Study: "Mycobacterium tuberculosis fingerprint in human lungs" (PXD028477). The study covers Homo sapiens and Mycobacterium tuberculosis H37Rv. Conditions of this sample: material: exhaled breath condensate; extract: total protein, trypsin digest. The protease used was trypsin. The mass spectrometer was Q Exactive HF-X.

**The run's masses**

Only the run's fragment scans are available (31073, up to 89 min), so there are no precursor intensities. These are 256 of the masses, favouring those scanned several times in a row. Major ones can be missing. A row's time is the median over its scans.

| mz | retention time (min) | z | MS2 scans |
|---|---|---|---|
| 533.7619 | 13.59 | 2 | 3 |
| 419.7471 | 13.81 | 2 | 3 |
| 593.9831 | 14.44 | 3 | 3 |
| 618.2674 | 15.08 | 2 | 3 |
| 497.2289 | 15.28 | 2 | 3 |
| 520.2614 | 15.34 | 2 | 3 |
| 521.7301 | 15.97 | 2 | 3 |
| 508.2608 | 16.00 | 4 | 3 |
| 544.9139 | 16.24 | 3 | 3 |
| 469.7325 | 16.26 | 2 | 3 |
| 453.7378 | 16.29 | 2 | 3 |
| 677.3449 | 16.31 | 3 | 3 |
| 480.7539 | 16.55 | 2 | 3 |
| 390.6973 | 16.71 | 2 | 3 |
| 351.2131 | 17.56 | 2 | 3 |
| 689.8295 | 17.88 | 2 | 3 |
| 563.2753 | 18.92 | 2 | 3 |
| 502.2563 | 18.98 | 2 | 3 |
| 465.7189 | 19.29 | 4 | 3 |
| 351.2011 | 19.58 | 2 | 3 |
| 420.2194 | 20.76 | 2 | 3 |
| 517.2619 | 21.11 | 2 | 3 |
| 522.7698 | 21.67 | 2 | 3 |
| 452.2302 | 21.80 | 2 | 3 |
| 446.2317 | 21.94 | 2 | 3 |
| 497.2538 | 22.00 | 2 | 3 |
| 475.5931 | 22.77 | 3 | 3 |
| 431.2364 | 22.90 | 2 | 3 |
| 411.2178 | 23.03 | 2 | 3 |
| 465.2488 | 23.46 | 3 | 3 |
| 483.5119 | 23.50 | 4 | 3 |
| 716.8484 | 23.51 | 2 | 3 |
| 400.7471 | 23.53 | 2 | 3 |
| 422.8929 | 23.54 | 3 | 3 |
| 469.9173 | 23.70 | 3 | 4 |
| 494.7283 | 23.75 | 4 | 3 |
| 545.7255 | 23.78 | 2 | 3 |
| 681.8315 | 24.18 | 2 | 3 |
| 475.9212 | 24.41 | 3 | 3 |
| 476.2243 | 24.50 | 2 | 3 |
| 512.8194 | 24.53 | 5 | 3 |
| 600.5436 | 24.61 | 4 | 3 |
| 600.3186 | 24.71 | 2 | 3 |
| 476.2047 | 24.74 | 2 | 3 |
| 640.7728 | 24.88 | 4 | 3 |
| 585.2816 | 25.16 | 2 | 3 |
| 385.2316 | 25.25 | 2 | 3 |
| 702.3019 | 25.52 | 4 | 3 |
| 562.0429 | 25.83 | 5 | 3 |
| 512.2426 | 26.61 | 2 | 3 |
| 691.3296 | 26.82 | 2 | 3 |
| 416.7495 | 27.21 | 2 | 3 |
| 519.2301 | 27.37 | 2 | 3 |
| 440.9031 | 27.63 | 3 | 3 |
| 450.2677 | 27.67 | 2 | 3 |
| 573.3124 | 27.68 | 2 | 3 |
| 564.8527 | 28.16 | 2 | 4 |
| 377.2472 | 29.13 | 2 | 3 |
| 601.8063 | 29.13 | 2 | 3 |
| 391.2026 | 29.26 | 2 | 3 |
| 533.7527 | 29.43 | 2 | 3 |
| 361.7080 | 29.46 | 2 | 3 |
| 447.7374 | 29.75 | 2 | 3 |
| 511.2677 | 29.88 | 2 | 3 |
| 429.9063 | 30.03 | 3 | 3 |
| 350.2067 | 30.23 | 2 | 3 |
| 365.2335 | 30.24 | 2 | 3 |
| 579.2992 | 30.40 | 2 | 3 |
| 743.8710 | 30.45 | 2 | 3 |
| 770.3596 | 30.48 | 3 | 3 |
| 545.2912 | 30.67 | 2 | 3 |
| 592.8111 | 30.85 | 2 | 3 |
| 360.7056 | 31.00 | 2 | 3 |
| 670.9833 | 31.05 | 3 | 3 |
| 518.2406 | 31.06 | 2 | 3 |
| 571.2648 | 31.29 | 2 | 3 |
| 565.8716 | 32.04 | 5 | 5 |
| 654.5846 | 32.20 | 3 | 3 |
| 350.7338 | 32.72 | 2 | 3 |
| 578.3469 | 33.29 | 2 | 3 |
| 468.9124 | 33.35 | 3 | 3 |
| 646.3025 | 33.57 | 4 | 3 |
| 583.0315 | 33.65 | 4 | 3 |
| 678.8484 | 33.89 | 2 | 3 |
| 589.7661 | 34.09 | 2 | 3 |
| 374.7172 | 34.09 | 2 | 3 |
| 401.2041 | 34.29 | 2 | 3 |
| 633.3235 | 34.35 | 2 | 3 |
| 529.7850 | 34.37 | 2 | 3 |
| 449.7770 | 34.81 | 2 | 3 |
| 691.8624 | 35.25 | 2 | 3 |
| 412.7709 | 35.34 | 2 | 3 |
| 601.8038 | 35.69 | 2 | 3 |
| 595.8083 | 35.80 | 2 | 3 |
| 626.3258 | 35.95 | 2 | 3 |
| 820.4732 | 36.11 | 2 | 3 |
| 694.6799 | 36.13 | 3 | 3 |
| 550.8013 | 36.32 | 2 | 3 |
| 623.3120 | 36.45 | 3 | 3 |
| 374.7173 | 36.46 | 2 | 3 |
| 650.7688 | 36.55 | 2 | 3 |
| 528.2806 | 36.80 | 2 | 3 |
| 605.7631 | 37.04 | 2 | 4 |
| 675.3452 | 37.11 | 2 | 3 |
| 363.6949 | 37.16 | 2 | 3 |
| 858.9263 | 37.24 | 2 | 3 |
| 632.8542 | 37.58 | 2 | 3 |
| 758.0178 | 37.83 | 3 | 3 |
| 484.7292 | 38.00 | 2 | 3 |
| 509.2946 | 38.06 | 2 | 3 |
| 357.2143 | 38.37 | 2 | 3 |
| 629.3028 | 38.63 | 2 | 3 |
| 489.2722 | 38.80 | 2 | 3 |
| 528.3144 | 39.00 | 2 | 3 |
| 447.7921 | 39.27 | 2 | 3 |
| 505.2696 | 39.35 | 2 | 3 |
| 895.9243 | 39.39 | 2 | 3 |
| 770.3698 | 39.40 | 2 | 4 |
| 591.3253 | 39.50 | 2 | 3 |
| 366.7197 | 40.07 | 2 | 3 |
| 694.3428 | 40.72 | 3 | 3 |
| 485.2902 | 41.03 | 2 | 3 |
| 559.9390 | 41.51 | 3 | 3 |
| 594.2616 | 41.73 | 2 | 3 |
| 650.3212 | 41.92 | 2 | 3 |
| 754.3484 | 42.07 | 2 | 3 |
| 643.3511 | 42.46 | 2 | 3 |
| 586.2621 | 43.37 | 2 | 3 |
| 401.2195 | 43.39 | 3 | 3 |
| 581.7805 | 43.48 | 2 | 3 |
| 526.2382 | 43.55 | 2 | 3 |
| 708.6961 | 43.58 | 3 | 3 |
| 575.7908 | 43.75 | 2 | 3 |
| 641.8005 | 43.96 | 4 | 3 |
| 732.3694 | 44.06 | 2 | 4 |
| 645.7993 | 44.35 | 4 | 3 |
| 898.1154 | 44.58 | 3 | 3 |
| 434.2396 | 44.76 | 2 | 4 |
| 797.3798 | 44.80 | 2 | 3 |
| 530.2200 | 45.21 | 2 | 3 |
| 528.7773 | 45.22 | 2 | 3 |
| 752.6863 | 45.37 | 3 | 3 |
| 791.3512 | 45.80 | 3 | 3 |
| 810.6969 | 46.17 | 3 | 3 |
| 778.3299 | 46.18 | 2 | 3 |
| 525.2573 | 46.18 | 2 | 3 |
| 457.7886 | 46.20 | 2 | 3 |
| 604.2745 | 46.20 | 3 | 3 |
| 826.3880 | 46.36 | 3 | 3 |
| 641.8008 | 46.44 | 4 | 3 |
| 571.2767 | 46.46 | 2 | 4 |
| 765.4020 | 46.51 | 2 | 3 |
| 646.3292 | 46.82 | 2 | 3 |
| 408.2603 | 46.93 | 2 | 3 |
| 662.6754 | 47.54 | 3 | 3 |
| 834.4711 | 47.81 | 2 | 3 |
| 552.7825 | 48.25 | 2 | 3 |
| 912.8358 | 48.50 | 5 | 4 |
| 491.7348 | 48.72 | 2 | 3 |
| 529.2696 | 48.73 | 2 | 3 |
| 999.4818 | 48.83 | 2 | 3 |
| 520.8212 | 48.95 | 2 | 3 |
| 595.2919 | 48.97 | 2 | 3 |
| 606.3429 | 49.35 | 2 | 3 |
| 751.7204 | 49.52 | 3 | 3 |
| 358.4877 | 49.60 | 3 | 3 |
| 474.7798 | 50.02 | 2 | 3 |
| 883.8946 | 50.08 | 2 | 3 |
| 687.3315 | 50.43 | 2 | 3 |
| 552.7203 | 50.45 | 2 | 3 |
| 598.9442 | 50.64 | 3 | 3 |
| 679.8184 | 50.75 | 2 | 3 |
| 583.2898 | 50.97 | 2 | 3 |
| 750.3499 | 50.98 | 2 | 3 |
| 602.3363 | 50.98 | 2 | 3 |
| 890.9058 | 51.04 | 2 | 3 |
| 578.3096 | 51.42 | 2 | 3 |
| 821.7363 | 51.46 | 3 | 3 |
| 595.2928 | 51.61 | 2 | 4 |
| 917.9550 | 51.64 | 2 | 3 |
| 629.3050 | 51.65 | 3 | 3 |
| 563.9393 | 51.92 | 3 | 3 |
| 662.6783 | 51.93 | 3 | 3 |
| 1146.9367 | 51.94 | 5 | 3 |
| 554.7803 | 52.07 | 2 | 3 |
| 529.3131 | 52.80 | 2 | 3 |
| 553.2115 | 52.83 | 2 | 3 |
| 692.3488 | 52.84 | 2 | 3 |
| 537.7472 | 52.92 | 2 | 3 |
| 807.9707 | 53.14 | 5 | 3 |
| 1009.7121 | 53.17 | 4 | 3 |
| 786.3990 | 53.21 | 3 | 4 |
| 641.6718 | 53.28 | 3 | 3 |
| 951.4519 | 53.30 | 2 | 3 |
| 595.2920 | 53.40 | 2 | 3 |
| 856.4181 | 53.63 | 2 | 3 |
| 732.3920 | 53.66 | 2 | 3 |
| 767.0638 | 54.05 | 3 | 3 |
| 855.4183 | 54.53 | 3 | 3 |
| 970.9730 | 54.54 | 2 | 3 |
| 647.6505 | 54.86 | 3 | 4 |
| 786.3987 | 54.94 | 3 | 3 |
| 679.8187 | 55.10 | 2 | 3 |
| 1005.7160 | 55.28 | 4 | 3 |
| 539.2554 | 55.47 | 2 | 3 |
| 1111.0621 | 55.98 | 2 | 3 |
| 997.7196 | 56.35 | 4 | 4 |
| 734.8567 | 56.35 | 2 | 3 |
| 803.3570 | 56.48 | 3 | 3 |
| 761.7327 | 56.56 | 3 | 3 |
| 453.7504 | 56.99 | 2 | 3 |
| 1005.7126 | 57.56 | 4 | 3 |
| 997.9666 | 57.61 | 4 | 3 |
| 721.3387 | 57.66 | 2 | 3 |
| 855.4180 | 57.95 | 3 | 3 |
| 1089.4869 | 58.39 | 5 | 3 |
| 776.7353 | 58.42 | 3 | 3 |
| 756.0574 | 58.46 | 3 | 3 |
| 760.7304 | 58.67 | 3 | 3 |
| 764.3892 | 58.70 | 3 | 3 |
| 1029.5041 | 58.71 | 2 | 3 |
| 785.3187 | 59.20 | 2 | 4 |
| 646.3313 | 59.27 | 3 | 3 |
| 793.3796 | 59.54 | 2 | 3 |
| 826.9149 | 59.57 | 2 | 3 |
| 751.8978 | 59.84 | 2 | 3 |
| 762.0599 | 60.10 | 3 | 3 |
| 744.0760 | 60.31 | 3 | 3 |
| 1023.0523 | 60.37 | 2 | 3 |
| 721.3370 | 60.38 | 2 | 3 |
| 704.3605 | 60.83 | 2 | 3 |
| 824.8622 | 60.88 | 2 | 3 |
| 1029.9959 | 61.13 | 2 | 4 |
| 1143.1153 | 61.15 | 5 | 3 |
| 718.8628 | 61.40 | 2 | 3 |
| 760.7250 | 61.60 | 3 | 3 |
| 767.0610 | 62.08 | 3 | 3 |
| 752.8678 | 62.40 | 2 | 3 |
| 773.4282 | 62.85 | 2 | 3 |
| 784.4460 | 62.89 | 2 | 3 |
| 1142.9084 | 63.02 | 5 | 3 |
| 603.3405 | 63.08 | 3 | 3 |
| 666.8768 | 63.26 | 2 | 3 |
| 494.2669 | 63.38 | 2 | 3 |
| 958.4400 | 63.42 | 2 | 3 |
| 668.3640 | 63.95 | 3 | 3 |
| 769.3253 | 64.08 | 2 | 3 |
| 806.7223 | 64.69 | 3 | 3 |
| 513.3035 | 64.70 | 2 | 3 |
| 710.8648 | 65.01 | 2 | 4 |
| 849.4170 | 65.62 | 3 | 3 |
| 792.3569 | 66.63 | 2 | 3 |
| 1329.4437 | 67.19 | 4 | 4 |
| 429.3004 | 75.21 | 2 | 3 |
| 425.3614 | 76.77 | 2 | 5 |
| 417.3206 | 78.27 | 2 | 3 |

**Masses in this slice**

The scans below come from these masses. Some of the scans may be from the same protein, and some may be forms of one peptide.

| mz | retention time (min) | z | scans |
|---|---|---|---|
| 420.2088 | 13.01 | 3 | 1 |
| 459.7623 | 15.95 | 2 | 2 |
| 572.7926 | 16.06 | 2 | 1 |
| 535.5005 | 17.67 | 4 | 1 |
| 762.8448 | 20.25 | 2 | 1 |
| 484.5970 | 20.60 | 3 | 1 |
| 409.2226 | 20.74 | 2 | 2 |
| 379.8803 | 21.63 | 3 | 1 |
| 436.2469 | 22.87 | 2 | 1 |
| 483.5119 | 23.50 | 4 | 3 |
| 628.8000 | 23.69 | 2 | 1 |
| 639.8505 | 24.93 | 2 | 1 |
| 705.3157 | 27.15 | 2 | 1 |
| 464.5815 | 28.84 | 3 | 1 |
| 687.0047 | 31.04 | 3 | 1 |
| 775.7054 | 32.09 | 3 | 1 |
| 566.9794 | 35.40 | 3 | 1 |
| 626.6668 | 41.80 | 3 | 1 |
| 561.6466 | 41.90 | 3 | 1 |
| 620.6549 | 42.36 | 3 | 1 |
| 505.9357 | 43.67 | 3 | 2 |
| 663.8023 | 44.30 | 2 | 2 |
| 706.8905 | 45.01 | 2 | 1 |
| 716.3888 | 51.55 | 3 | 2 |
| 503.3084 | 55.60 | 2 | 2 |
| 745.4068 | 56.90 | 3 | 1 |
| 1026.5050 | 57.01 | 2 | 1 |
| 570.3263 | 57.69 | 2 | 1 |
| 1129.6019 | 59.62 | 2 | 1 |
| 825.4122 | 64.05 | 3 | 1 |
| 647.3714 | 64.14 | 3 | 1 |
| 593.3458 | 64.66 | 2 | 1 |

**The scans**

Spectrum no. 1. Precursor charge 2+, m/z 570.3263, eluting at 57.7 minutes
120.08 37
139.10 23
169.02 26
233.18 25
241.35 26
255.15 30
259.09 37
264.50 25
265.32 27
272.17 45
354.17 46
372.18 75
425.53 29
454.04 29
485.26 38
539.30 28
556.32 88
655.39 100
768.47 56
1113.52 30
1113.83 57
Leading candidate: (fo)-ETLLVGQVPR
Assignment confidence: 90%
Protein: Alkyl hydroperoxide reductase Rv2159c (Rv2159c, O06218, Mycobacterium tuberculosis)
Interpreted peaks: 255.15 (y2-NH3); 259.09 (b2); 272.17 (y2); 354.17 (b3-H2O); 372.18 (b3); 485.26 (b4); 556.32 (y5); 655.39 (y6); 768.47 (y7)

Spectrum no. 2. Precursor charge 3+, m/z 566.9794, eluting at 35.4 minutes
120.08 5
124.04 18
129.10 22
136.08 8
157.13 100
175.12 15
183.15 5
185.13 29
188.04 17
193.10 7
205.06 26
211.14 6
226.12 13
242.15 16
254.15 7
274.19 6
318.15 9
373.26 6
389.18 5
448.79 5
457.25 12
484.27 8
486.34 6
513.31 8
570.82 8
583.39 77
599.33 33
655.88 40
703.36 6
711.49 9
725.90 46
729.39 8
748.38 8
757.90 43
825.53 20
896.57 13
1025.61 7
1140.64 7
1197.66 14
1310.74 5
Leading candidate: ALGM(ox)LGDEANKPLVVR
Assignment confidence: 99%
Protein: Succinate--CoA ligase [ADP-forming] subunit beta (sucC, P9WGC5, Mycobacterium tuberculosis)
Interpreted peaks: 157.13 (a2); 175.12 (y1); 183.15 (internal PL-CO); 185.13 (b2); 205.06 (internal GM(ox)); 211.14 (internal PL); 242.15 (b3); 274.19 (y2); 318.15 (internal LGM(ox)); 373.26 (y3); 389.18 (b4); 448.79 (y8(2+)); 486.34 (y4); 513.31 (y9(2+)); 570.82 (y10(2+)); 583.39 (y5); 599.33 (y11(2+)); 655.88 (y12(2+)); 711.49 (y6); 725.90 (y14-CH4SO(2+)); 729.39 (y13(2+)); 757.90 (y14(2+)); 825.53 (y7); 896.57 (y8); 1025.61 (y9); 1140.64 (y10); 1197.66 (y11); 1310.74 (y12)

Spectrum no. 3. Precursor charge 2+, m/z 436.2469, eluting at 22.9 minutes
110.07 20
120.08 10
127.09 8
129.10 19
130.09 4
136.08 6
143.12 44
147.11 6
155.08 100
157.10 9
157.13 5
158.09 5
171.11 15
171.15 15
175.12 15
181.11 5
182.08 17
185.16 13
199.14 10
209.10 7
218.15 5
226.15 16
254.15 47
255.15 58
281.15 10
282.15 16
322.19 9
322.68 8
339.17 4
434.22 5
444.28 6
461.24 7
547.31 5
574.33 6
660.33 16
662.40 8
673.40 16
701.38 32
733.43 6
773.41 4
Leading candidate: GLGPIEASK
Assignment confidence: 99%
Protein: Probable beta-ketoacyl CoA thiolase FadA3 (fadA3, O53422, Mycobacterium tuberculosis)
Interpreted peaks: 129.10 (y1-H2O); 130.09 (y1-NH3); 143.12 (a2); 147.11 (y1); 171.11 (b2); 209.10 (y4-NH3(2+)); 322.68 (y6(2+)); 434.22 (y4); 547.31 (y5); 701.38 (y7)

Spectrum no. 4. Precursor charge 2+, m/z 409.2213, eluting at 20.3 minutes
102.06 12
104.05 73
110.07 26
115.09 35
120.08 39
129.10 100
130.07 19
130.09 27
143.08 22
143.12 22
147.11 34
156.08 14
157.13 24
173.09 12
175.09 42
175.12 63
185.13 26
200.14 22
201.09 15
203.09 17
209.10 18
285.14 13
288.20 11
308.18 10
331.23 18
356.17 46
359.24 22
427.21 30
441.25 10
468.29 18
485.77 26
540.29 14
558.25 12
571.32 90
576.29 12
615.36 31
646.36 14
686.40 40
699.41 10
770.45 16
Leading candidate: MAFHAIK
Assignment confidence: 99%
Protein: Probable beta-ketoacyl CoA thiolase FadA3 (fadA3, O53422, Mycobacterium tuberculosis)
Interpreted peaks: 104.05 (immonium M); 110.07 (immonium H); 120.08 (immonium F); 129.10 (y1-H2O); 130.09 (y1-NH3); 147.11 (y1); 175.09 (a2); 203.09 (b2); 308.18 (y5(2+)); 331.23 (y3); 356.17 (internal AFH); 427.21 (internal AFHA); 468.29 (y4); 558.25 (b5); 615.36 (y5); 686.40 (y6)
Likely co-fragmented peptide: AALAEAKPDIAR, charge 3, m/z 409.24; its peaks: 143.08 (b2); 175.12 (y1); 359.24 (y3); 571.32 (y5); 699.41 (y6); 770.45 (y7)

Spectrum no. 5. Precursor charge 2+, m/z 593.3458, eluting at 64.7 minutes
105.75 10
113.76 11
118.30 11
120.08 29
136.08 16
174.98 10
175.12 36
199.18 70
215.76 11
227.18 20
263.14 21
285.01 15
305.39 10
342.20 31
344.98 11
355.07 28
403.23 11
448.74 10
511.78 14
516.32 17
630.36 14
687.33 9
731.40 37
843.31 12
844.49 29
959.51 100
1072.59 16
Leading candidate: ILDLTNLLDR
Assignment confidence: 99%
Protein: Trehalose import ATP-binding protein SugC (sugC, P9WQI3, Mycobacterium tuberculosis)
Interpreted peaks: 175.12 (y1); 199.18 (a2); 227.18 (b2); 342.20 (b3); 403.23 (y3); 516.32 (y4); 630.36 (y5); 731.40 (y6); 844.49 (y7); 959.51 (y8); 1072.59 (y9)

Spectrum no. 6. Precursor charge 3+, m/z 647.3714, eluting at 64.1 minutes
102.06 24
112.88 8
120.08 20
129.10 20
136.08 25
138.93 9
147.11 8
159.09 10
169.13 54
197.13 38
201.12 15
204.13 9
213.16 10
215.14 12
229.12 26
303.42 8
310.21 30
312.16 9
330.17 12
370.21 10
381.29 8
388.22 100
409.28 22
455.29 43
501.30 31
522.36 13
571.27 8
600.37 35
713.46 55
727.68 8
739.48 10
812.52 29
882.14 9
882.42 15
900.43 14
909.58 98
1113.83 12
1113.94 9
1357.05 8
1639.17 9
Leading candidate: VETLGTSTEIPVLVLPSGK
Assignment confidence: 99%
Protein: Cytochrome c oxidase subunit 2 (ctaC, P9WP69, Mycobacterium tuberculosis)
Interpreted peaks: 102.06 (immonium E); 129.10 (y1-H2O); 147.11 (y1); 169.13 (internal PV-CO); 197.13 (internal PV); 201.12 (a2); 204.13 (y2); 213.16 (internal VL); 215.14 (internal TL); 229.12 (b2); 310.21 (internal IPV); 312.16 (b3-H2O); 330.17 (b3); 370.21 (y4-H2O); 388.22 (y4); 409.28 (internal PVLV); 455.29 (y9(2+)); 501.30 (y5); 522.36 (internal PVLVL); 600.37 (y6); 713.46 (y7); 812.52 (y8); 900.43 (b9-H2O); 909.58 (y9)

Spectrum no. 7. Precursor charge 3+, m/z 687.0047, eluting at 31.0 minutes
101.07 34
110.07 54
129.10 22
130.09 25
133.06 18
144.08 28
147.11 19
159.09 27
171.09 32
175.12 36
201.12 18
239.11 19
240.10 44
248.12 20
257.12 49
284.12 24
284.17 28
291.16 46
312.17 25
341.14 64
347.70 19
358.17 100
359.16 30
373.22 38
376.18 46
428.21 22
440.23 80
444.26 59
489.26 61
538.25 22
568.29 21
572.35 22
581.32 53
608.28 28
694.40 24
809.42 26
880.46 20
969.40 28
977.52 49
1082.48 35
Leading candidate: WTNEHTAELPADLHAPTR
Assignment confidence: 99%
Protein: Alkyl hydroperoxide reductase Rv2159c (Rv2159c, O06218, Mycobacterium tuberculosis)
Interpreted peaks: 110.07 (immonium H); 159.09 (immonium W); 175.12 (y1); 239.11 (internal HT); 284.12 (internal PAD); 291.16 (y5(2+)); 347.70 (y6(2+)); 373.22 (y3); 444.26 (y4); 489.26 (y9(2+)); 581.32 (y5); 694.40 (y6); 809.42 (y7); 880.46 (y8); 969.40 (b8); 977.52 (y9); 1082.48 (b9)

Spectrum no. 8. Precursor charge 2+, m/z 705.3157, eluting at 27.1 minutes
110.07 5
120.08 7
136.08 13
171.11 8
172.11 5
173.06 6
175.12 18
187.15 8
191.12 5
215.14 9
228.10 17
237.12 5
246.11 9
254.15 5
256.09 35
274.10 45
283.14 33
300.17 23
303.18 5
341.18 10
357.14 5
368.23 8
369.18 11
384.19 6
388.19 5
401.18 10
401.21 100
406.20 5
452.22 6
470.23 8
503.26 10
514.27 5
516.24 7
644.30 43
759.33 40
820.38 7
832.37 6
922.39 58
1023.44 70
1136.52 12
Leading candidate: DGTLTYDGADPER
Assignment confidence: 99%
Protein: Cytochrome c oxidase subunit 2 (ctaC, P9WP69, Mycobacterium tuberculosis)
Interpreted peaks: 136.08 (immonium Y); 173.06 (b2); 175.12 (y1); 187.15 (internal TL-CO); 215.14 (internal TL); 246.11 (a3); 256.09 (b3-H2O); 274.10 (b3); 369.18 (b4-H2O); 384.19 (y3-NH3); 401.21 (y3); 470.23 (b5-H2O); 516.24 (y4); 644.30 (y6); 759.33 (y7); 922.39 (y8); 1023.44 (y9); 1136.52 (y10)

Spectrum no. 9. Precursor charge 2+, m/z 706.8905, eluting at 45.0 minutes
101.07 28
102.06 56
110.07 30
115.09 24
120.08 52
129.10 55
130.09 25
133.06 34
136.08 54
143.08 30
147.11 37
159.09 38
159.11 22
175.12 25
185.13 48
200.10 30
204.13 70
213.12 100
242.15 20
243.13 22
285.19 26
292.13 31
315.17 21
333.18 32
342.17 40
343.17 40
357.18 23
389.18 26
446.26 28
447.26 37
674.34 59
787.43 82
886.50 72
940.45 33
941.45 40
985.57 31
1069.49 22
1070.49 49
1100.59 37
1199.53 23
Leading candidate: AAGLDVVLGDQQVK
Assignment confidence: 99%
Protein: Succinate--CoA ligase [ADP-forming] subunit beta (sucC, P9WGC5, Mycobacterium tuberculosis)
Interpreted peaks: 101.07 (immonium Q); 115.09 (a2); 129.10 (y1-H2O); 130.09 (y1-NH3); 143.08 (b2); 147.11 (y1); 200.10 (b3); 242.15 (internal AGL); 357.18 (internal AGLD); 674.34 (y6); 787.43 (y7); 886.50 (y8); 985.57 (y9); 1100.59 (y10)

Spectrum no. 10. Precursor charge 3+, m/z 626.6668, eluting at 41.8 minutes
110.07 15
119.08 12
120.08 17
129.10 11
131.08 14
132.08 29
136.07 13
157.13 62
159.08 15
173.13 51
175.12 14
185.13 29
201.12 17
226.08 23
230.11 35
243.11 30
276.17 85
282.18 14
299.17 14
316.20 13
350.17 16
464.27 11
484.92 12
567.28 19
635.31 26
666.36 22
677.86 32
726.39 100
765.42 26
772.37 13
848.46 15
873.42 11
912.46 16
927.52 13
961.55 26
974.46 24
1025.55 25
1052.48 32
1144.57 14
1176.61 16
Leading candidate: AINQPPLAVTTHPFDTR
Assignment confidence: 99%
Protein: Cytochrome c oxidase subunit 2 (ctaC, P9WP69, Mycobacterium tuberculosis)
Interpreted peaks: 110.07 (immonium H); 120.08 (immonium F); 157.13 (a2); 173.13 (internal VT-CO); 175.12 (y1); 185.13 (b2); 201.12 (internal VT); 243.11 (internal NQ); 276.17 (y2); 282.18 (internal PLA); 299.17 (b3); 635.31 (y5); 677.86 (y12(2+)); 726.39 (y13(2+)); 772.37 (y6); 873.42 (y7); 974.46 (y8); 1144.57 (y10)

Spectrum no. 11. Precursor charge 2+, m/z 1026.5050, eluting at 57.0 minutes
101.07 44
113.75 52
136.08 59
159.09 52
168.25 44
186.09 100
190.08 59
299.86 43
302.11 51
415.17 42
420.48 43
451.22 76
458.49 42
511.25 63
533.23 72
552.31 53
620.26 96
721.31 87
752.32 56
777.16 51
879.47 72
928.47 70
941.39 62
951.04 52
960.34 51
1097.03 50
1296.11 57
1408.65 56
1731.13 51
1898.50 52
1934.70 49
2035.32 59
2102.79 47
Leading candidate: none found

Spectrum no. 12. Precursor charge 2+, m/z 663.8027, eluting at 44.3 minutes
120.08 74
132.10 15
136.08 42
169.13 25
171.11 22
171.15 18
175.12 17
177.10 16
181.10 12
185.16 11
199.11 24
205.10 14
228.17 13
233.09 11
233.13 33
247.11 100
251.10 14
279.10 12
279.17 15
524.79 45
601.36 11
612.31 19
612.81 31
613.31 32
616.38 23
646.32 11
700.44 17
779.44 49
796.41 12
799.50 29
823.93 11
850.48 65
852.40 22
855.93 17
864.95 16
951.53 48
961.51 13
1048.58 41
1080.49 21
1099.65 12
Leading candidate: VVGSWHGEPMPM
Assignment confidence: 45%
Lower-ranked matches: none of these 55%
Protein: Alkyl hydroperoxide reductase Rv2159c (Rv2159c, O06218, Mycobacterium tuberculosis), if the peptide is right
Interpreted peaks: 171.15 (a2); 228.17 (a3); 247.11 (y2); 852.40 (b8); 1080.49 (b10)

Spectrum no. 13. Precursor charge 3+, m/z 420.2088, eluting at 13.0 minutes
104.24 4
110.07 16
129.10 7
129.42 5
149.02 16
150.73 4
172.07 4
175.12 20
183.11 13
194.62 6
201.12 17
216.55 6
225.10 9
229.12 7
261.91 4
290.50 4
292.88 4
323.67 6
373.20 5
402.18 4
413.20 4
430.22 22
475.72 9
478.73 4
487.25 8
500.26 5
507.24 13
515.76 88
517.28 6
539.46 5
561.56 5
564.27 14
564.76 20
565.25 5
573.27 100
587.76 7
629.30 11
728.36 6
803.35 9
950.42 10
Leading candidate: LDGNNVEEGRR
Assignment confidence: 99%
Protein: Succinate--CoA ligase [ADP-forming] subunit beta (sucC, P9WGC5, Mycobacterium tuberculosis)
Interpreted peaks: 172.07 (internal GN); 175.12 (y1); 194.62 (y3(2+)); 201.12 (a2); 229.12 (b2); 323.67 (y5(2+)); 373.20 (y6(2+)); 430.22 (y7(2+)); 478.73 (y8-NH3(2+)); 487.25 (y8(2+)); 500.26 (y4-NH3); 507.24 (y9-NH3(2+)); 515.76 (y9(2+)); 517.28 (y4); 564.27 (y10-H2O(2+)); 564.76 (y10-NH3(2+)); 573.27 (y10(2+)); 629.30 (y5-NH3); 728.36 (y6-NH3)

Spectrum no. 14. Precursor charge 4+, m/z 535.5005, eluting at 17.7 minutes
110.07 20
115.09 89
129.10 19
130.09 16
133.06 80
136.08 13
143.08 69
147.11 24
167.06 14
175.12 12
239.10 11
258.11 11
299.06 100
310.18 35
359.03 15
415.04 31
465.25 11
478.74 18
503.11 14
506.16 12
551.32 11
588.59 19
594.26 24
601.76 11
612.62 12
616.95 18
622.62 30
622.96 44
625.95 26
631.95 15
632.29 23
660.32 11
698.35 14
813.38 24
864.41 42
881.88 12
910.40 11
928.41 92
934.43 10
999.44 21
Leading candidate: no peptide assigned

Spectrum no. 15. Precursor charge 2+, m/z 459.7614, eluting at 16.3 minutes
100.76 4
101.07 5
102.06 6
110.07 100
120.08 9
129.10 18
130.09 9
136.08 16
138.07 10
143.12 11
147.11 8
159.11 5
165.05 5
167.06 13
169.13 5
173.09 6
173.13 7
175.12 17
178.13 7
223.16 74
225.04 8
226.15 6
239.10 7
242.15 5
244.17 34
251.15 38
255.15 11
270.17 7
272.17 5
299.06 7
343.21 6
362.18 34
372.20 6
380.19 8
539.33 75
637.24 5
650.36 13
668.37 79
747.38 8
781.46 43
Leading candidate: HIEPVAPR
Assignment confidence: 99%
Protein: Alkyl hydroperoxide reductase Rv2159c (Rv2159c, O06218, Mycobacterium tuberculosis)
Interpreted peaks: 102.06 (immonium E); 110.07 (immonium H); 175.12 (y1); 223.16 (a2); 251.15 (b2); 255.15 (y2-NH3); 270.17 (y5(2+)); 272.17 (y2); 343.21 (y3); 362.18 (b3-H2O); 380.19 (b3); 539.33 (y5); 650.36 (y6-H2O); 668.37 (y6); 781.46 (y7)

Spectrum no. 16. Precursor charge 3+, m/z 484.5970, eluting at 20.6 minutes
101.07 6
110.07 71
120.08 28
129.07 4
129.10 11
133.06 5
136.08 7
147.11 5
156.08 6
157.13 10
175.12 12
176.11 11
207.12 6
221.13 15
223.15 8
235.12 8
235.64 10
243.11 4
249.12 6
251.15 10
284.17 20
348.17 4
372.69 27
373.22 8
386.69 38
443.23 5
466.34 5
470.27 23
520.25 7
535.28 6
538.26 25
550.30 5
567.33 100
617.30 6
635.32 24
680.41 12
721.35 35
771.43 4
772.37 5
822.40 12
Leading candidate: HLDTAPHLPPPTR
Assignment confidence: 99%
Protein: Alkyl hydroperoxide reductase Rv2159c (Rv2159c, O06218, Mycobacterium tuberculosis)
Interpreted peaks: 110.07 (immonium H); 175.12 (y1); 207.12 (internal PH-CO); 223.15 (a2); 235.12 (internal PH); 235.64 (y4(2+)); 251.15 (b2); 284.17 (y5(2+)); 348.17 (b3-H2O); 373.22 (y3); 386.69 (b7(2+)); 443.23 (b8(2+)); 470.27 (y4); 520.25 (b5-H2O); 538.26 (b5); 550.30 (y5-NH3); 567.33 (y5); 617.30 (b6-H2O); 635.32 (b6); 680.41 (y6); 772.37 (b7)

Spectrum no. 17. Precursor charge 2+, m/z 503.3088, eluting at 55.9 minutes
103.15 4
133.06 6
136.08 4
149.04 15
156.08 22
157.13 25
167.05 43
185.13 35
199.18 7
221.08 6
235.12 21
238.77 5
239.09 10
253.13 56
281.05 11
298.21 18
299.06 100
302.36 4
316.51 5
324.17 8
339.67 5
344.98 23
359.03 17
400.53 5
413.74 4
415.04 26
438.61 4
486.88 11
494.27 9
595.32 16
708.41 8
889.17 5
Leading candidate: LALLTGLAPH
Assignment confidence: 99%
Protein: Alkyl hydroperoxide reductase Rv2159c (Rv2159c, O06218, Mycobacterium tuberculosis)
Interpreted peaks: 156.08 (y1); 157.13 (a2); 185.13 (b2); 235.12 (y2-H2O); 253.13 (y2); 298.21 (b3); 324.17 (y3); 494.27 (y5); 595.32 (y6); 708.41 (y7)

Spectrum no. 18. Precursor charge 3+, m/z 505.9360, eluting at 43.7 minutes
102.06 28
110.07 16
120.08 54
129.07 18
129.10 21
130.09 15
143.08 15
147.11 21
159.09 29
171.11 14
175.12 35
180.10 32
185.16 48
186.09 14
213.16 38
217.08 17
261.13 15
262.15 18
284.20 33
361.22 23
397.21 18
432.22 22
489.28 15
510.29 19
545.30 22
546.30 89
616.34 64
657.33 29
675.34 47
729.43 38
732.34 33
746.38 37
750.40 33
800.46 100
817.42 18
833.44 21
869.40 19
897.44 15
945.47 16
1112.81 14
Leading candidate: IGTWIGAAAEGQVSR
Assignment confidence: 99%
Protein: Alkyl hydroperoxide reductase Rv2159c (Rv2159c, O06218, Mycobacterium tuberculosis)
Interpreted peaks: 102.06 (immonium E); 159.09 (immonium W); 171.11 (b2); 175.12 (y1); 262.15 (y2); 361.22 (y3); 489.28 (y4); 546.30 (y5); 657.33 (y6-H2O); 675.34 (y6); 746.38 (y7); 817.42 (y8); 945.47 (y10)
Likely co-fragmented peptide: VLALALAGER, charge 2, m/z 506.81; its peaks: 213.16 (b2); 284.20 (b3); 432.22 (y4); 545.30 (y5); 616.34 (y6); 729.43 (y7); 800.46 (y8)

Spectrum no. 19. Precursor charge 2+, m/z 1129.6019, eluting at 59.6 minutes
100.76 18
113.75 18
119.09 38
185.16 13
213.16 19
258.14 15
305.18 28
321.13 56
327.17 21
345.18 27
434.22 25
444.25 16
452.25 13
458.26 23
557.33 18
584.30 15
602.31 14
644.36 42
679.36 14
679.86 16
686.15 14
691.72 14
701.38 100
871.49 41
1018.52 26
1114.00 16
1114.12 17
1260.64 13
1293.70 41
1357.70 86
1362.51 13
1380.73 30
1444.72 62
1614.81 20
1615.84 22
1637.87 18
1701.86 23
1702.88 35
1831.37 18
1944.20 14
Leading candidate: IVSTGVSGLSPEIM(ox)GLGPIEASK
Assignment confidence: 99%
Protein: Probable beta-ketoacyl CoA thiolase FadA3 (fadA3, O53422, Mycobacterium tuberculosis)
Interpreted peaks: 185.16 (a2); 213.16 (b2); 258.14 (internal TGV); 305.18 (y3); 345.18 (internal VSTG); 434.22 (y4); 458.26 (b5); 557.33 (b6); 644.36 (b7); 679.36 (y13(2+)); 679.86 (y13(2+) iso1); 701.38 (b8); 871.49 (y9); 1018.52 (y10); 1260.64 (y12); 1293.70 (y13-CH4SO); 1357.70 (y13); 1380.73 (y14-CH4SO); 1444.72 (b15); 1614.81 (b17); 1637.87 (y17-CH4SO); 1701.86 (y17); 1702.88 (y17 iso1)

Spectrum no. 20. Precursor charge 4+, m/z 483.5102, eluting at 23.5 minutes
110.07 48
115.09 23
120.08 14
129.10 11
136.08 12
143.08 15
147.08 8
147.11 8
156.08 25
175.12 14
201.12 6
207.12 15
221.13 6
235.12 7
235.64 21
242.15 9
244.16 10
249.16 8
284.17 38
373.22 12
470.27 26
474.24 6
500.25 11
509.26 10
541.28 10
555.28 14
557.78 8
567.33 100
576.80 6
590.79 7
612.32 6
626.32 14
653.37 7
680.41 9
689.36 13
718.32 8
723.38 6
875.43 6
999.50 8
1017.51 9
Relative to scan 16, this peptide measures about 479.24 Da heavier. Recurring here: that scan's y1, y3, y4, y4(2+), y5, y5(2+) and y6. Shifted by that mass, divided by the ion's charge: scan 16's b5 to 1017.51 (b10 here), b7(2+) to 626.32 (b12(2+) here).
Leading candidate: AALSHHLDTAPHLPPPTR
Assignment confidence: 90%
Protein: Alkyl hydroperoxide reductase Rv2159c (Rv2159c, O06218, Mycobacterium tuberculosis)
Interpreted peaks: 110.07 (immonium H); 115.09 (a2); 143.08 (b2); 175.12 (y1); 201.12 (internal LS); 207.12 (internal PH-CO); 235.12 (internal PH); 235.64 (y4(2+)); 284.17 (y5(2+)); 373.22 (y3); 470.27 (y4); 500.25 (b10-H2O(2+)); 509.26 (b10(2+)); 557.78 (b11(2+)); 567.33 (y5); 626.32 (b12(2+)); 680.41 (y6); 999.50 (b10-H2O); 1017.51 (b10)

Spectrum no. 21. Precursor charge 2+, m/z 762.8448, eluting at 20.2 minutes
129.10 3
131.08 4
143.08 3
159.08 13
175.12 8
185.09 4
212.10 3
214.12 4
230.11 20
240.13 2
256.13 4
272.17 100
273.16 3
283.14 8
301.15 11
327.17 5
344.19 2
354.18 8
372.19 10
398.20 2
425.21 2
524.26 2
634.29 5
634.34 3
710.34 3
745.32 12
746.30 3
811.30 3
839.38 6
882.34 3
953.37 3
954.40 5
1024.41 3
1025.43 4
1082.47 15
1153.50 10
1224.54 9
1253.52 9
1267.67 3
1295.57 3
Leading candidate: SAAAAAGADEWHDPR
Assignment confidence: 99%
Protein: Probable beta-ketoacyl CoA thiolase FadA3 (fadA3, O53422, Mycobacterium tuberculosis)
Interpreted peaks: 131.08 (a2); 143.08 (internal AA); 159.08 (b2); 175.12 (y1); 212.10 (b3-H2O); 214.12 (internal AAA); 230.11 (b3); 272.17 (y2); 273.16 (a4); 283.14 (b4-H2O); 301.15 (b4); 344.19 (a5); 354.18 (b5-H2O); 372.19 (b5); 425.21 (b6-H2O); 524.26 (y4); 710.34 (y5); 839.38 (y6); 954.40 (y7); 1082.47 (y9); 1153.50 (y10); 1224.54 (y11); 1253.52 (b13); 1295.57 (y12)

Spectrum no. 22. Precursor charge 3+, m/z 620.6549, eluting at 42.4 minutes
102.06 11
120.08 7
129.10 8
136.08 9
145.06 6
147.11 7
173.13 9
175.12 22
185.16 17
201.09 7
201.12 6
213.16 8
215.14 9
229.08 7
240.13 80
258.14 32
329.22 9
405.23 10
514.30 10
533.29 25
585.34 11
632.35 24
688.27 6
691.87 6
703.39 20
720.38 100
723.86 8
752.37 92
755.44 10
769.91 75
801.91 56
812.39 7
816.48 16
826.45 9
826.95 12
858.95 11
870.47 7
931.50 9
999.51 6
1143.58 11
Leading candidate: GSLVGM(ox)RPDDLAVQMVR
Assignment confidence: 99%
Protein: Probable beta-ketoacyl CoA thiolase FadA3 (fadA3, O53422, Mycobacterium tuberculosis)
Interpreted peaks: 145.06 (b2); 173.13 (internal SL-CO); 175.12 (y1); 185.16 (internal LV-CO); 201.12 (internal SL); 213.16 (internal LV); 240.13 (b3-H2O); 258.14 (b3); 405.23 (y3); 533.29 (y4); 632.35 (y5); 691.87 (y12-CH4SO(2+)); 703.39 (y6); 720.38 (y13-CH4SO(2+)); 723.86 (y12(2+)); 752.37 (y13(2+)); 769.91 (y14-CH4SO(2+)); 801.91 (y14(2+)); 816.48 (y7); 931.50 (y8); 1143.58 (y10)
Likely co-fragmented peptide: ELEDGLAPELR, charge 2, m/z 621.32; its peaks: 514.30 (y4); 585.34 (y5); 755.44 (y7); 870.47 (y8); 999.51 (y9)

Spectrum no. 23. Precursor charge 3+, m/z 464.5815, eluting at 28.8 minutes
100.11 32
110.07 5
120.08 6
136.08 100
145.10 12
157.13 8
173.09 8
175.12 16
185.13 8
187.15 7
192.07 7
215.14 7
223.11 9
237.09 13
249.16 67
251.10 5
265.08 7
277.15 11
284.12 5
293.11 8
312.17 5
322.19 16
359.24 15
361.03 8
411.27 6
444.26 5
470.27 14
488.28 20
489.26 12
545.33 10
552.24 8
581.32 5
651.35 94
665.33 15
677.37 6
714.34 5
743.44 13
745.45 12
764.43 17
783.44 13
Relative to scan 7, the neutral mass is about 667.27 Da lighter. The peaks in common include that scan's y1, y4, y5 and y9(2+).
Leading candidate: TAELPADLHAPTR
Assignment confidence: 85%
Lower-ranked matches: none of these 15%
Protein: Alkyl hydroperoxide reductase Rv2159c (Rv2159c, O06218, Mycobacterium tuberculosis)
Interpreted peaks: 110.07 (immonium H); 145.10 (a2); 173.09 (b2); 175.12 (y1); 284.12 (b3-H2O); 444.26 (y4); 489.26 (y9(2+)); 581.32 (y5); 677.37 (y6-NH3)

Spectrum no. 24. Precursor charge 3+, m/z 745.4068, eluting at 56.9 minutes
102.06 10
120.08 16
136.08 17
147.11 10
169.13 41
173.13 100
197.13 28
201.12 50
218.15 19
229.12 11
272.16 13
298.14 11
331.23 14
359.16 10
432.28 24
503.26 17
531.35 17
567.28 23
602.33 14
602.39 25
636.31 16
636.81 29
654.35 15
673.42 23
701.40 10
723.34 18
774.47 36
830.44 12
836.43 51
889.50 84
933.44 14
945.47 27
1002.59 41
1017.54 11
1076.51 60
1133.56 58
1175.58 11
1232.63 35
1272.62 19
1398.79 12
Leading candidate: SIAEQGHLPAEVLDTAAVTIAK
Assignment confidence: 99%
Protein: Succinate--CoA ligase [ADP-forming] subunit beta (sucC, P9WGC5, Mycobacterium tuberculosis)
Interpreted peaks: 102.06 (immonium E); 147.11 (y1); 173.13 (a2); 201.12 (b2); 218.15 (y2); 229.12 (internal EV); 272.16 (b3); 298.14 (internal PAE); 331.23 (y3); 359.16 (internal DTAA); 432.28 (y4); 531.35 (y5); 567.28 (b11(2+)); 602.39 (y6); 673.42 (y7); 723.34 (b7); 774.47 (y8); 836.43 (b8); 889.50 (y9); 1002.59 (y10); 1017.54 (y20(2+)); 1133.56 (b11); 1232.63 (b12); 1398.79 (y14)

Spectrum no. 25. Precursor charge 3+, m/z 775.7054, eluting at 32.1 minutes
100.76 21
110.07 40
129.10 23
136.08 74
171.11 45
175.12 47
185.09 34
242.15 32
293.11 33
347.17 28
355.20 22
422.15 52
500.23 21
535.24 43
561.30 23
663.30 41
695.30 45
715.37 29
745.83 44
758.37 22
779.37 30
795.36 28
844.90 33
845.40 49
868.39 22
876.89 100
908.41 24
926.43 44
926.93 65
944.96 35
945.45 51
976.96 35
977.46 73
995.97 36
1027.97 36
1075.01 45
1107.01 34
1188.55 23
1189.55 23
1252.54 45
Leading candidate: LGTTTVYVTHDQTEAM(ox)TLGDR
Assignment confidence: 99%
Protein: Trehalose import ATP-binding protein SugC (sugC, P9WQI3, Mycobacterium tuberculosis)
Interpreted peaks: 110.07 (immonium H); 136.08 (immonium Y); 171.11 (b2); 175.12 (y1); 347.17 (y3); 355.20 (b4-H2O); 561.30 (y5); 695.30 (y12(2+)); 715.37 (y7-CH4SO); 745.83 (y13(2+)); 779.37 (y7); 795.36 (y14(2+)); 844.90 (y15-CH4SO(2+)); 845.40 (y15-CH4SO(2+) iso1); 868.39 (y15-NH3(2+)); 876.89 (y15(2+)); 908.41 (y8); 926.43 (y16(2+)); 926.93 (y16(2+) iso1); 944.96 (y17-CH4SO(2+)); 945.45 (y17-CH4SO(2+) iso1); 976.96 (y17(2+)); 977.46 (y17(2+) iso1); 1188.55 (y11-CH4SO); 1189.55 (y11-CH4SO iso1); 1252.54 (y11)

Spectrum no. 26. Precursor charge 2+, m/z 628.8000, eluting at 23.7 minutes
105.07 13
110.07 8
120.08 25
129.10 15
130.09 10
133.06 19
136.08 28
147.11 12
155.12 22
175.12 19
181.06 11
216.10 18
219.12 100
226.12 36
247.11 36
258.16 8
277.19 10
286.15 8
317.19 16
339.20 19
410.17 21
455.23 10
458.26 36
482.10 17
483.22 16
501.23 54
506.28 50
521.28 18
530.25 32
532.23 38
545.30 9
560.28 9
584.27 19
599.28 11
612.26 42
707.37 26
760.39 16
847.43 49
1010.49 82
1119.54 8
Leading candidate: M(ox)VYSTNLDAAR
Assignment confidence: 99%
Protein: Secreted protein (A4S10_00406, A0A045J2K4, Mycobacterium tuberculosis)
Interpreted peaks: 136.08 (immonium Y); 175.12 (y1); 219.12 (a2); 247.11 (b2); 317.19 (y3); 410.17 (b3); 545.30 (y5); 760.39 (y7); 847.43 (y8); 1010.49 (y9)

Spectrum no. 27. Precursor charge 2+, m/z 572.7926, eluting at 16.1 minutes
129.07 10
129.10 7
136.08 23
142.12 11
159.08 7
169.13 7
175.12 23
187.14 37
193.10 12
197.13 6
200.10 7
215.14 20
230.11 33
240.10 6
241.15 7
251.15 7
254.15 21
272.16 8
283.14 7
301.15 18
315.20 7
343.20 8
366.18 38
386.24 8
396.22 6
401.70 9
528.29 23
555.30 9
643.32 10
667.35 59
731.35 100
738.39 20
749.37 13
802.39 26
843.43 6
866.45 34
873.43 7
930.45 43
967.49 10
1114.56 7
Leading candidate: LTGAAPSM(ox)AGPR
Assignment confidence: 99%
Protein: Exopolyphosphatase 1 (ppx1, P9WHV5, Mycobacterium tuberculosis)
Interpreted peaks: 129.07 (internal GA); 159.08 (internal TG); 175.12 (y1); 187.14 (a2); 197.13 (b2-H2O); 200.10 (internal GAA); 215.14 (b2); 230.11 (internal TGA); 254.15 (b3-H2O); 272.16 (b3); 301.15 (internal TGAA); 315.20 (a4); 343.20 (b4); 366.18 (y7(2+)); 396.22 (b5-H2O); 401.70 (y8(2+)); 667.35 (y7-CH4SO); 731.35 (y7); 738.39 (y8-CH4SO); 802.39 (y8); 866.45 (y10-CH4SO); 930.45 (y10); 967.49 (y11-CH4SO)

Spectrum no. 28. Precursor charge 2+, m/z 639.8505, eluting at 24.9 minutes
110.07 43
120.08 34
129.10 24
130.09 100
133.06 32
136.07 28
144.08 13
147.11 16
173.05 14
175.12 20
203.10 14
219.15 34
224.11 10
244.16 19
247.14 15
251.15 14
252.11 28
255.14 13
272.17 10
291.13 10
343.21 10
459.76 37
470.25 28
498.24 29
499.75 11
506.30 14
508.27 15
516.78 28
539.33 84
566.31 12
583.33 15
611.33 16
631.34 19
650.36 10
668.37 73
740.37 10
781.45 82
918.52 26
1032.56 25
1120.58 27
Compared with scan 15, this peptide measures about 360.18 Da heavier. The peaks in common include scan 15's y1, y2, y3, y5, y6 and y7. Moved by the same mass: that scan's b2 to 611.33 (b5 here), b3 to 740.37 (b6 here).
Leading candidate: FVNHIEPVAPR
Assignment confidence: 99%
Protein: Alkyl hydroperoxide reductase Rv2159c (Rv2159c, O06218, Mycobacterium tuberculosis)
Interpreted peaks: 110.07 (immonium H); 120.08 (immonium F); 175.12 (y1); 219.15 (a2); 224.11 (internal NH-CO); 247.14 (b2); 251.15 (internal HI); 252.11 (internal NH); 255.14 (y2-NH3); 272.17 (y2); 343.21 (y3); 459.76 (y8(2+)); 470.25 (a4); 498.24 (b4); 508.27 (y9-NH3(2+)); 516.78 (y9(2+)); 539.33 (y5); 566.31 (y10(2+)); 583.33 (a5); 611.33 (b5); 631.34 (p-NH3(2+)); 650.36 (y6-H2O); 668.37 (y6); 740.37 (b6); 781.45 (y7); 918.52 (y8); 1032.56 (y9)

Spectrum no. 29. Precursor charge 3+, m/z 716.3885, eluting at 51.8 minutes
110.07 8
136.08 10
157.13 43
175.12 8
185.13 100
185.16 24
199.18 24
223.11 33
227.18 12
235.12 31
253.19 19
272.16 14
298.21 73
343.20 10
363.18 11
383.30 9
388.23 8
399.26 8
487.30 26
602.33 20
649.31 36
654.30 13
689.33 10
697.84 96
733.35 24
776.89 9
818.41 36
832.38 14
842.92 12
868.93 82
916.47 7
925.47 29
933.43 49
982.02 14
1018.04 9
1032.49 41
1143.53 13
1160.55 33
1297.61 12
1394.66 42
Compared with scan 17, the neutral mass is about 1141.54 Da heavier. Recurring here: that scan's b2 and b3. Moved by the same mass: scan 17's y1 to 1297.61 (y12 here), y2 to 1394.66 (y13 here).
Leading candidate: LALLTGLAPHQVTDDDVAAAR
Assignment confidence: 99%
Protein: Alkyl hydroperoxide reductase Rv2159c (Rv2159c, O06218, Mycobacterium tuberculosis)
Interpreted peaks: 110.07 (immonium H); 157.13 (a2); 175.12 (y1); 185.13 (b2); 199.18 (internal LL-CO); 227.18 (internal LL); 235.12 (internal PH); 272.16 (internal LTG); 298.21 (b3); 343.20 (internal TGLA); 363.18 (internal PHQ); 388.23 (y4); 399.26 (internal ALLT); 487.30 (y5); 602.33 (y6); 649.31 (y12(2+)); 689.33 (y13-NH3(2+)); 697.84 (y13(2+)); 733.35 (y14(2+)); 818.41 (y16(2+)); 832.38 (y8); 868.93 (y17(2+)); 916.47 (y18-H2O(2+)); 925.47 (y18(2+)); 933.43 (y9); 982.02 (y19(2+)); 1032.49 (y10); 1143.53 (y11-NH3); 1160.55 (y11); 1297.61 (y12); 1394.66 (y13)

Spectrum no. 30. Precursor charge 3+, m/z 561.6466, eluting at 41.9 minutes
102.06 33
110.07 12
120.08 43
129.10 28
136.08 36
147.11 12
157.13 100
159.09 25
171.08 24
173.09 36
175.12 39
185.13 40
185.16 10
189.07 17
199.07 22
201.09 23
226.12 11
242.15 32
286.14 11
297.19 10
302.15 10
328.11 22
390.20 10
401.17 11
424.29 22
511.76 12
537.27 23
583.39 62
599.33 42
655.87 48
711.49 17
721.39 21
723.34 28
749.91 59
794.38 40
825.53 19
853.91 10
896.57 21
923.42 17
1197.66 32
Compared with scan 2, the neutral mass is about 16.00 Da lighter. Shared peaks include scan 2's y1, y5, y6, y7, y8, y11, y11(2+) and y12(2+). Moved by the same mass, divided by the ion's charge: that scan's y13(2+) to 721.39, y14(2+) to 749.91.
Leading candidate: ALGMLGDEANKPLVVR
Assignment confidence: 99%
Protein: Succinate--CoA ligase [ADP-forming] subunit beta (sucC, P9WGC5, Mycobacterium tuberculosis)
Interpreted peaks: 102.06 (immonium E); 157.13 (a2); 173.09 (internal EA-CO); 175.12 (y1); 185.13 (b2); 189.07 (internal GM); 201.09 (internal EA); 242.15 (b3); 286.14 (internal LGD); 302.15 (internal LGM); 583.39 (y5); 599.33 (y11(2+)); 655.87 (y12(2+)); 711.49 (y6); 721.39 (y13(2+)); 749.91 (y14(2+)); 825.53 (y7); 896.57 (y8); 1197.66 (y11)

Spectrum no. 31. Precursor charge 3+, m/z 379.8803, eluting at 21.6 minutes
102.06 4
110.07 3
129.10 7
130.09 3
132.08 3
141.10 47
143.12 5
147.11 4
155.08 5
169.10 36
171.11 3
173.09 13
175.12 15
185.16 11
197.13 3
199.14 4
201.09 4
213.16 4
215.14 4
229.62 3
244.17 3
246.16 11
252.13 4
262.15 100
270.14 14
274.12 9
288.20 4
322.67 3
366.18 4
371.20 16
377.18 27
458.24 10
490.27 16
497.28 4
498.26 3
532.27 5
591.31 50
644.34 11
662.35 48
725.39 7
Leading candidate: AEIVLDHVNK
Assignment confidence: 90%
Protein: Trehalose import ATP-binding protein SugC (sugC, P9WQI3, Mycobacterium tuberculosis)
Interpreted peaks: 102.06 (immonium E); 110.07 (immonium H); 129.10 (y1-H2O); 130.09 (y1-NH3); 147.11 (y1); 173.09 (a2); 201.09 (b2); 497.28 (y4); 725.39 (y6)

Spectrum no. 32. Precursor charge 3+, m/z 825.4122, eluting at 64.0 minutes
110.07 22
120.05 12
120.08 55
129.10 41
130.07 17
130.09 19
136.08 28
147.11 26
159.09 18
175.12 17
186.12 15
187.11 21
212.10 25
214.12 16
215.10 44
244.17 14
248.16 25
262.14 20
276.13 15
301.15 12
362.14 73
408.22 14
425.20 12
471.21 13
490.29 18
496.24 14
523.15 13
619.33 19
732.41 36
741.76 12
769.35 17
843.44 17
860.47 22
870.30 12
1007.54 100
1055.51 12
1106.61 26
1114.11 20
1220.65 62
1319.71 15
Leading candidate: DVM(ox)PNPVANNSVNVFQIEEITK
Assignment confidence: 99%
Protein: Cytochrome c oxidase subunit 2 (ctaC, P9WP69, Mycobacterium tuberculosis)
Interpreted peaks: 120.08 (immonium F); 129.10 (y1-H2O); 130.09 (y1-NH3); 147.11 (y1); 186.12 (internal VN-CO); 187.11 (a2); 212.10 (internal PN); 214.12 (internal VN); 215.10 (b2); 248.16 (y2); 276.13 (internal FQ); 301.15 (internal NSV); 362.14 (b3); 408.22 (internal PNPV); 490.29 (y4); 619.33 (y5); 732.41 (y6); 769.35 (b7); 843.44 (y7-NH3); 860.47 (y7); 1007.54 (y8); 1106.61 (y9); 1220.65 (y10); 1319.71 (y11)

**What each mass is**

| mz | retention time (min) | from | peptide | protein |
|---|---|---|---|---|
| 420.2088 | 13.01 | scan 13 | LDGNNVEEGRR | sucC |
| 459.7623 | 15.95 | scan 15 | HIEPVAPR | Rv2159c |
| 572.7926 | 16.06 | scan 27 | LTGAAPSM(ox)AGPR | ppx1 |
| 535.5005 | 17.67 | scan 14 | no label | - |
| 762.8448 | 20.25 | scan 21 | SAAAAAGADEWHDPR | fadA3 |
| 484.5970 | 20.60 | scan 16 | HLDTAPHLPPPTR | Rv2159c |
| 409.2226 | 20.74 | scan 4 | MAFHAIK | fadA3 |
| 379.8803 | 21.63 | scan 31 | AEIVLDHVNK | sugC |
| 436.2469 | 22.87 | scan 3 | GLGPIEASK | fadA3 |
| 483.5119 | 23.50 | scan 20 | AALSHHLDTAPHLPPPTR | Rv2159c |
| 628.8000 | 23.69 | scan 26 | M(ox)VYSTNLDAAR | Secreted protein (A0A045J2K4) |
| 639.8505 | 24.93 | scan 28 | FVNHIEPVAPR | Rv2159c |
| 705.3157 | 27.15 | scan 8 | DGTLTYDGADPER | ctaC |
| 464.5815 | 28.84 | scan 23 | TAELPADLHAPTR | Rv2159c |
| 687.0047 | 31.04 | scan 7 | WTNEHTAELPADLHAPTR | Rv2159c |
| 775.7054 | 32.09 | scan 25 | LGTTTVYVTHDQTEAM(ox)TLGDR | sugC |
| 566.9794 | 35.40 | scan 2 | ALGM(ox)LGDEANKPLVVR | sucC |
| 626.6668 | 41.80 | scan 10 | AINQPPLAVTTHPFDTR | ctaC |
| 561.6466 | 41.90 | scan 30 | ALGMLGDEANKPLVVR | sucC |
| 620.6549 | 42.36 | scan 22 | GSLVGM(ox)RPDDLAVQMVR | fadA3 |
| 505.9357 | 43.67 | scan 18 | IGTWIGAAAEGQVSR | Rv2159c |
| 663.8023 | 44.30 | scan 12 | VVGSWHGEPMPM (only a guess) | Rv2159c, if the peptide is right |
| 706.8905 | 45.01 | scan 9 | AAGLDVVLGDQQVK | sucC |
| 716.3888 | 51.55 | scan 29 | LALLTGLAPHQVTDDDVAAAR | Rv2159c |
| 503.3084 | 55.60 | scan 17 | LALLTGLAPH | Rv2159c |
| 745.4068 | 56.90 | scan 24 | SIAEQGHLPAEVLDTAAVTIAK | sucC |
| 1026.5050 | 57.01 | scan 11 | no label | - |
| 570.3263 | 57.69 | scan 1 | (fo)-ETLLVGQVPR | Rv2159c |
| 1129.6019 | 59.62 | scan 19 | IVSTGVSGLSPEIM(ox)GLGPIEASK | fadA3 |
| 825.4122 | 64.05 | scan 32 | DVM(ox)PNPVANNSVNVFQIEEITK | ctaC |
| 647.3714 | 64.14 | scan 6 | VETLGTSTEIPVLVLPSGK | ctaC |
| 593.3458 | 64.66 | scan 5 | ILDLTNLLDR | sugC |

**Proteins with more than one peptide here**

- Scans 1, 7, 15, 16, 17, 18, 20, 23, 28 and 29: 10 peptides of Alkyl hydroperoxide reductase Rv2159c (Rv2159c, O06218, Mycobacterium tuberculosis). These scans cover residues 3-13, 56-65, 225-242, 263-301 and 325-339 of its 344 residues. Scan 12 may belong here too.
- Scans 2, 9, 13, 24 and 30: 4 peptides of Succinate--CoA ligase [ADP-forming] subunit beta (sucC, P9WGC5, Mycobacterium tuberculosis). These scans cover residues 154-175, 296-309 and 332-358 of its 387 residues.
- Scans 3, 4, 19, 21 and 22: 5 peptides of Probable beta-ketoacyl CoA thiolase FadA3 (fadA3, O53422, Mycobacterium tuberculosis). These scans cover residues 20-36, 99-105, 146-160 and 287-309 of its 405 residues.
- Scans 5, 25 and 31: 3 peptides of Trehalose import ATP-binding protein SugC (sugC, P9WQI3, Mycobacterium tuberculosis). These scans cover residues 2-11, 121-130 and 184-204 of its 393 residues.
- Scans 6, 8, 10 and 32: 4 peptides of Cytochrome c oxidase subunit 2 (ctaC, P9WP69, Mycobacterium tuberculosis). These scans cover residues 173-185, 223-241, 266-287 and 337-353 of its 363 residues.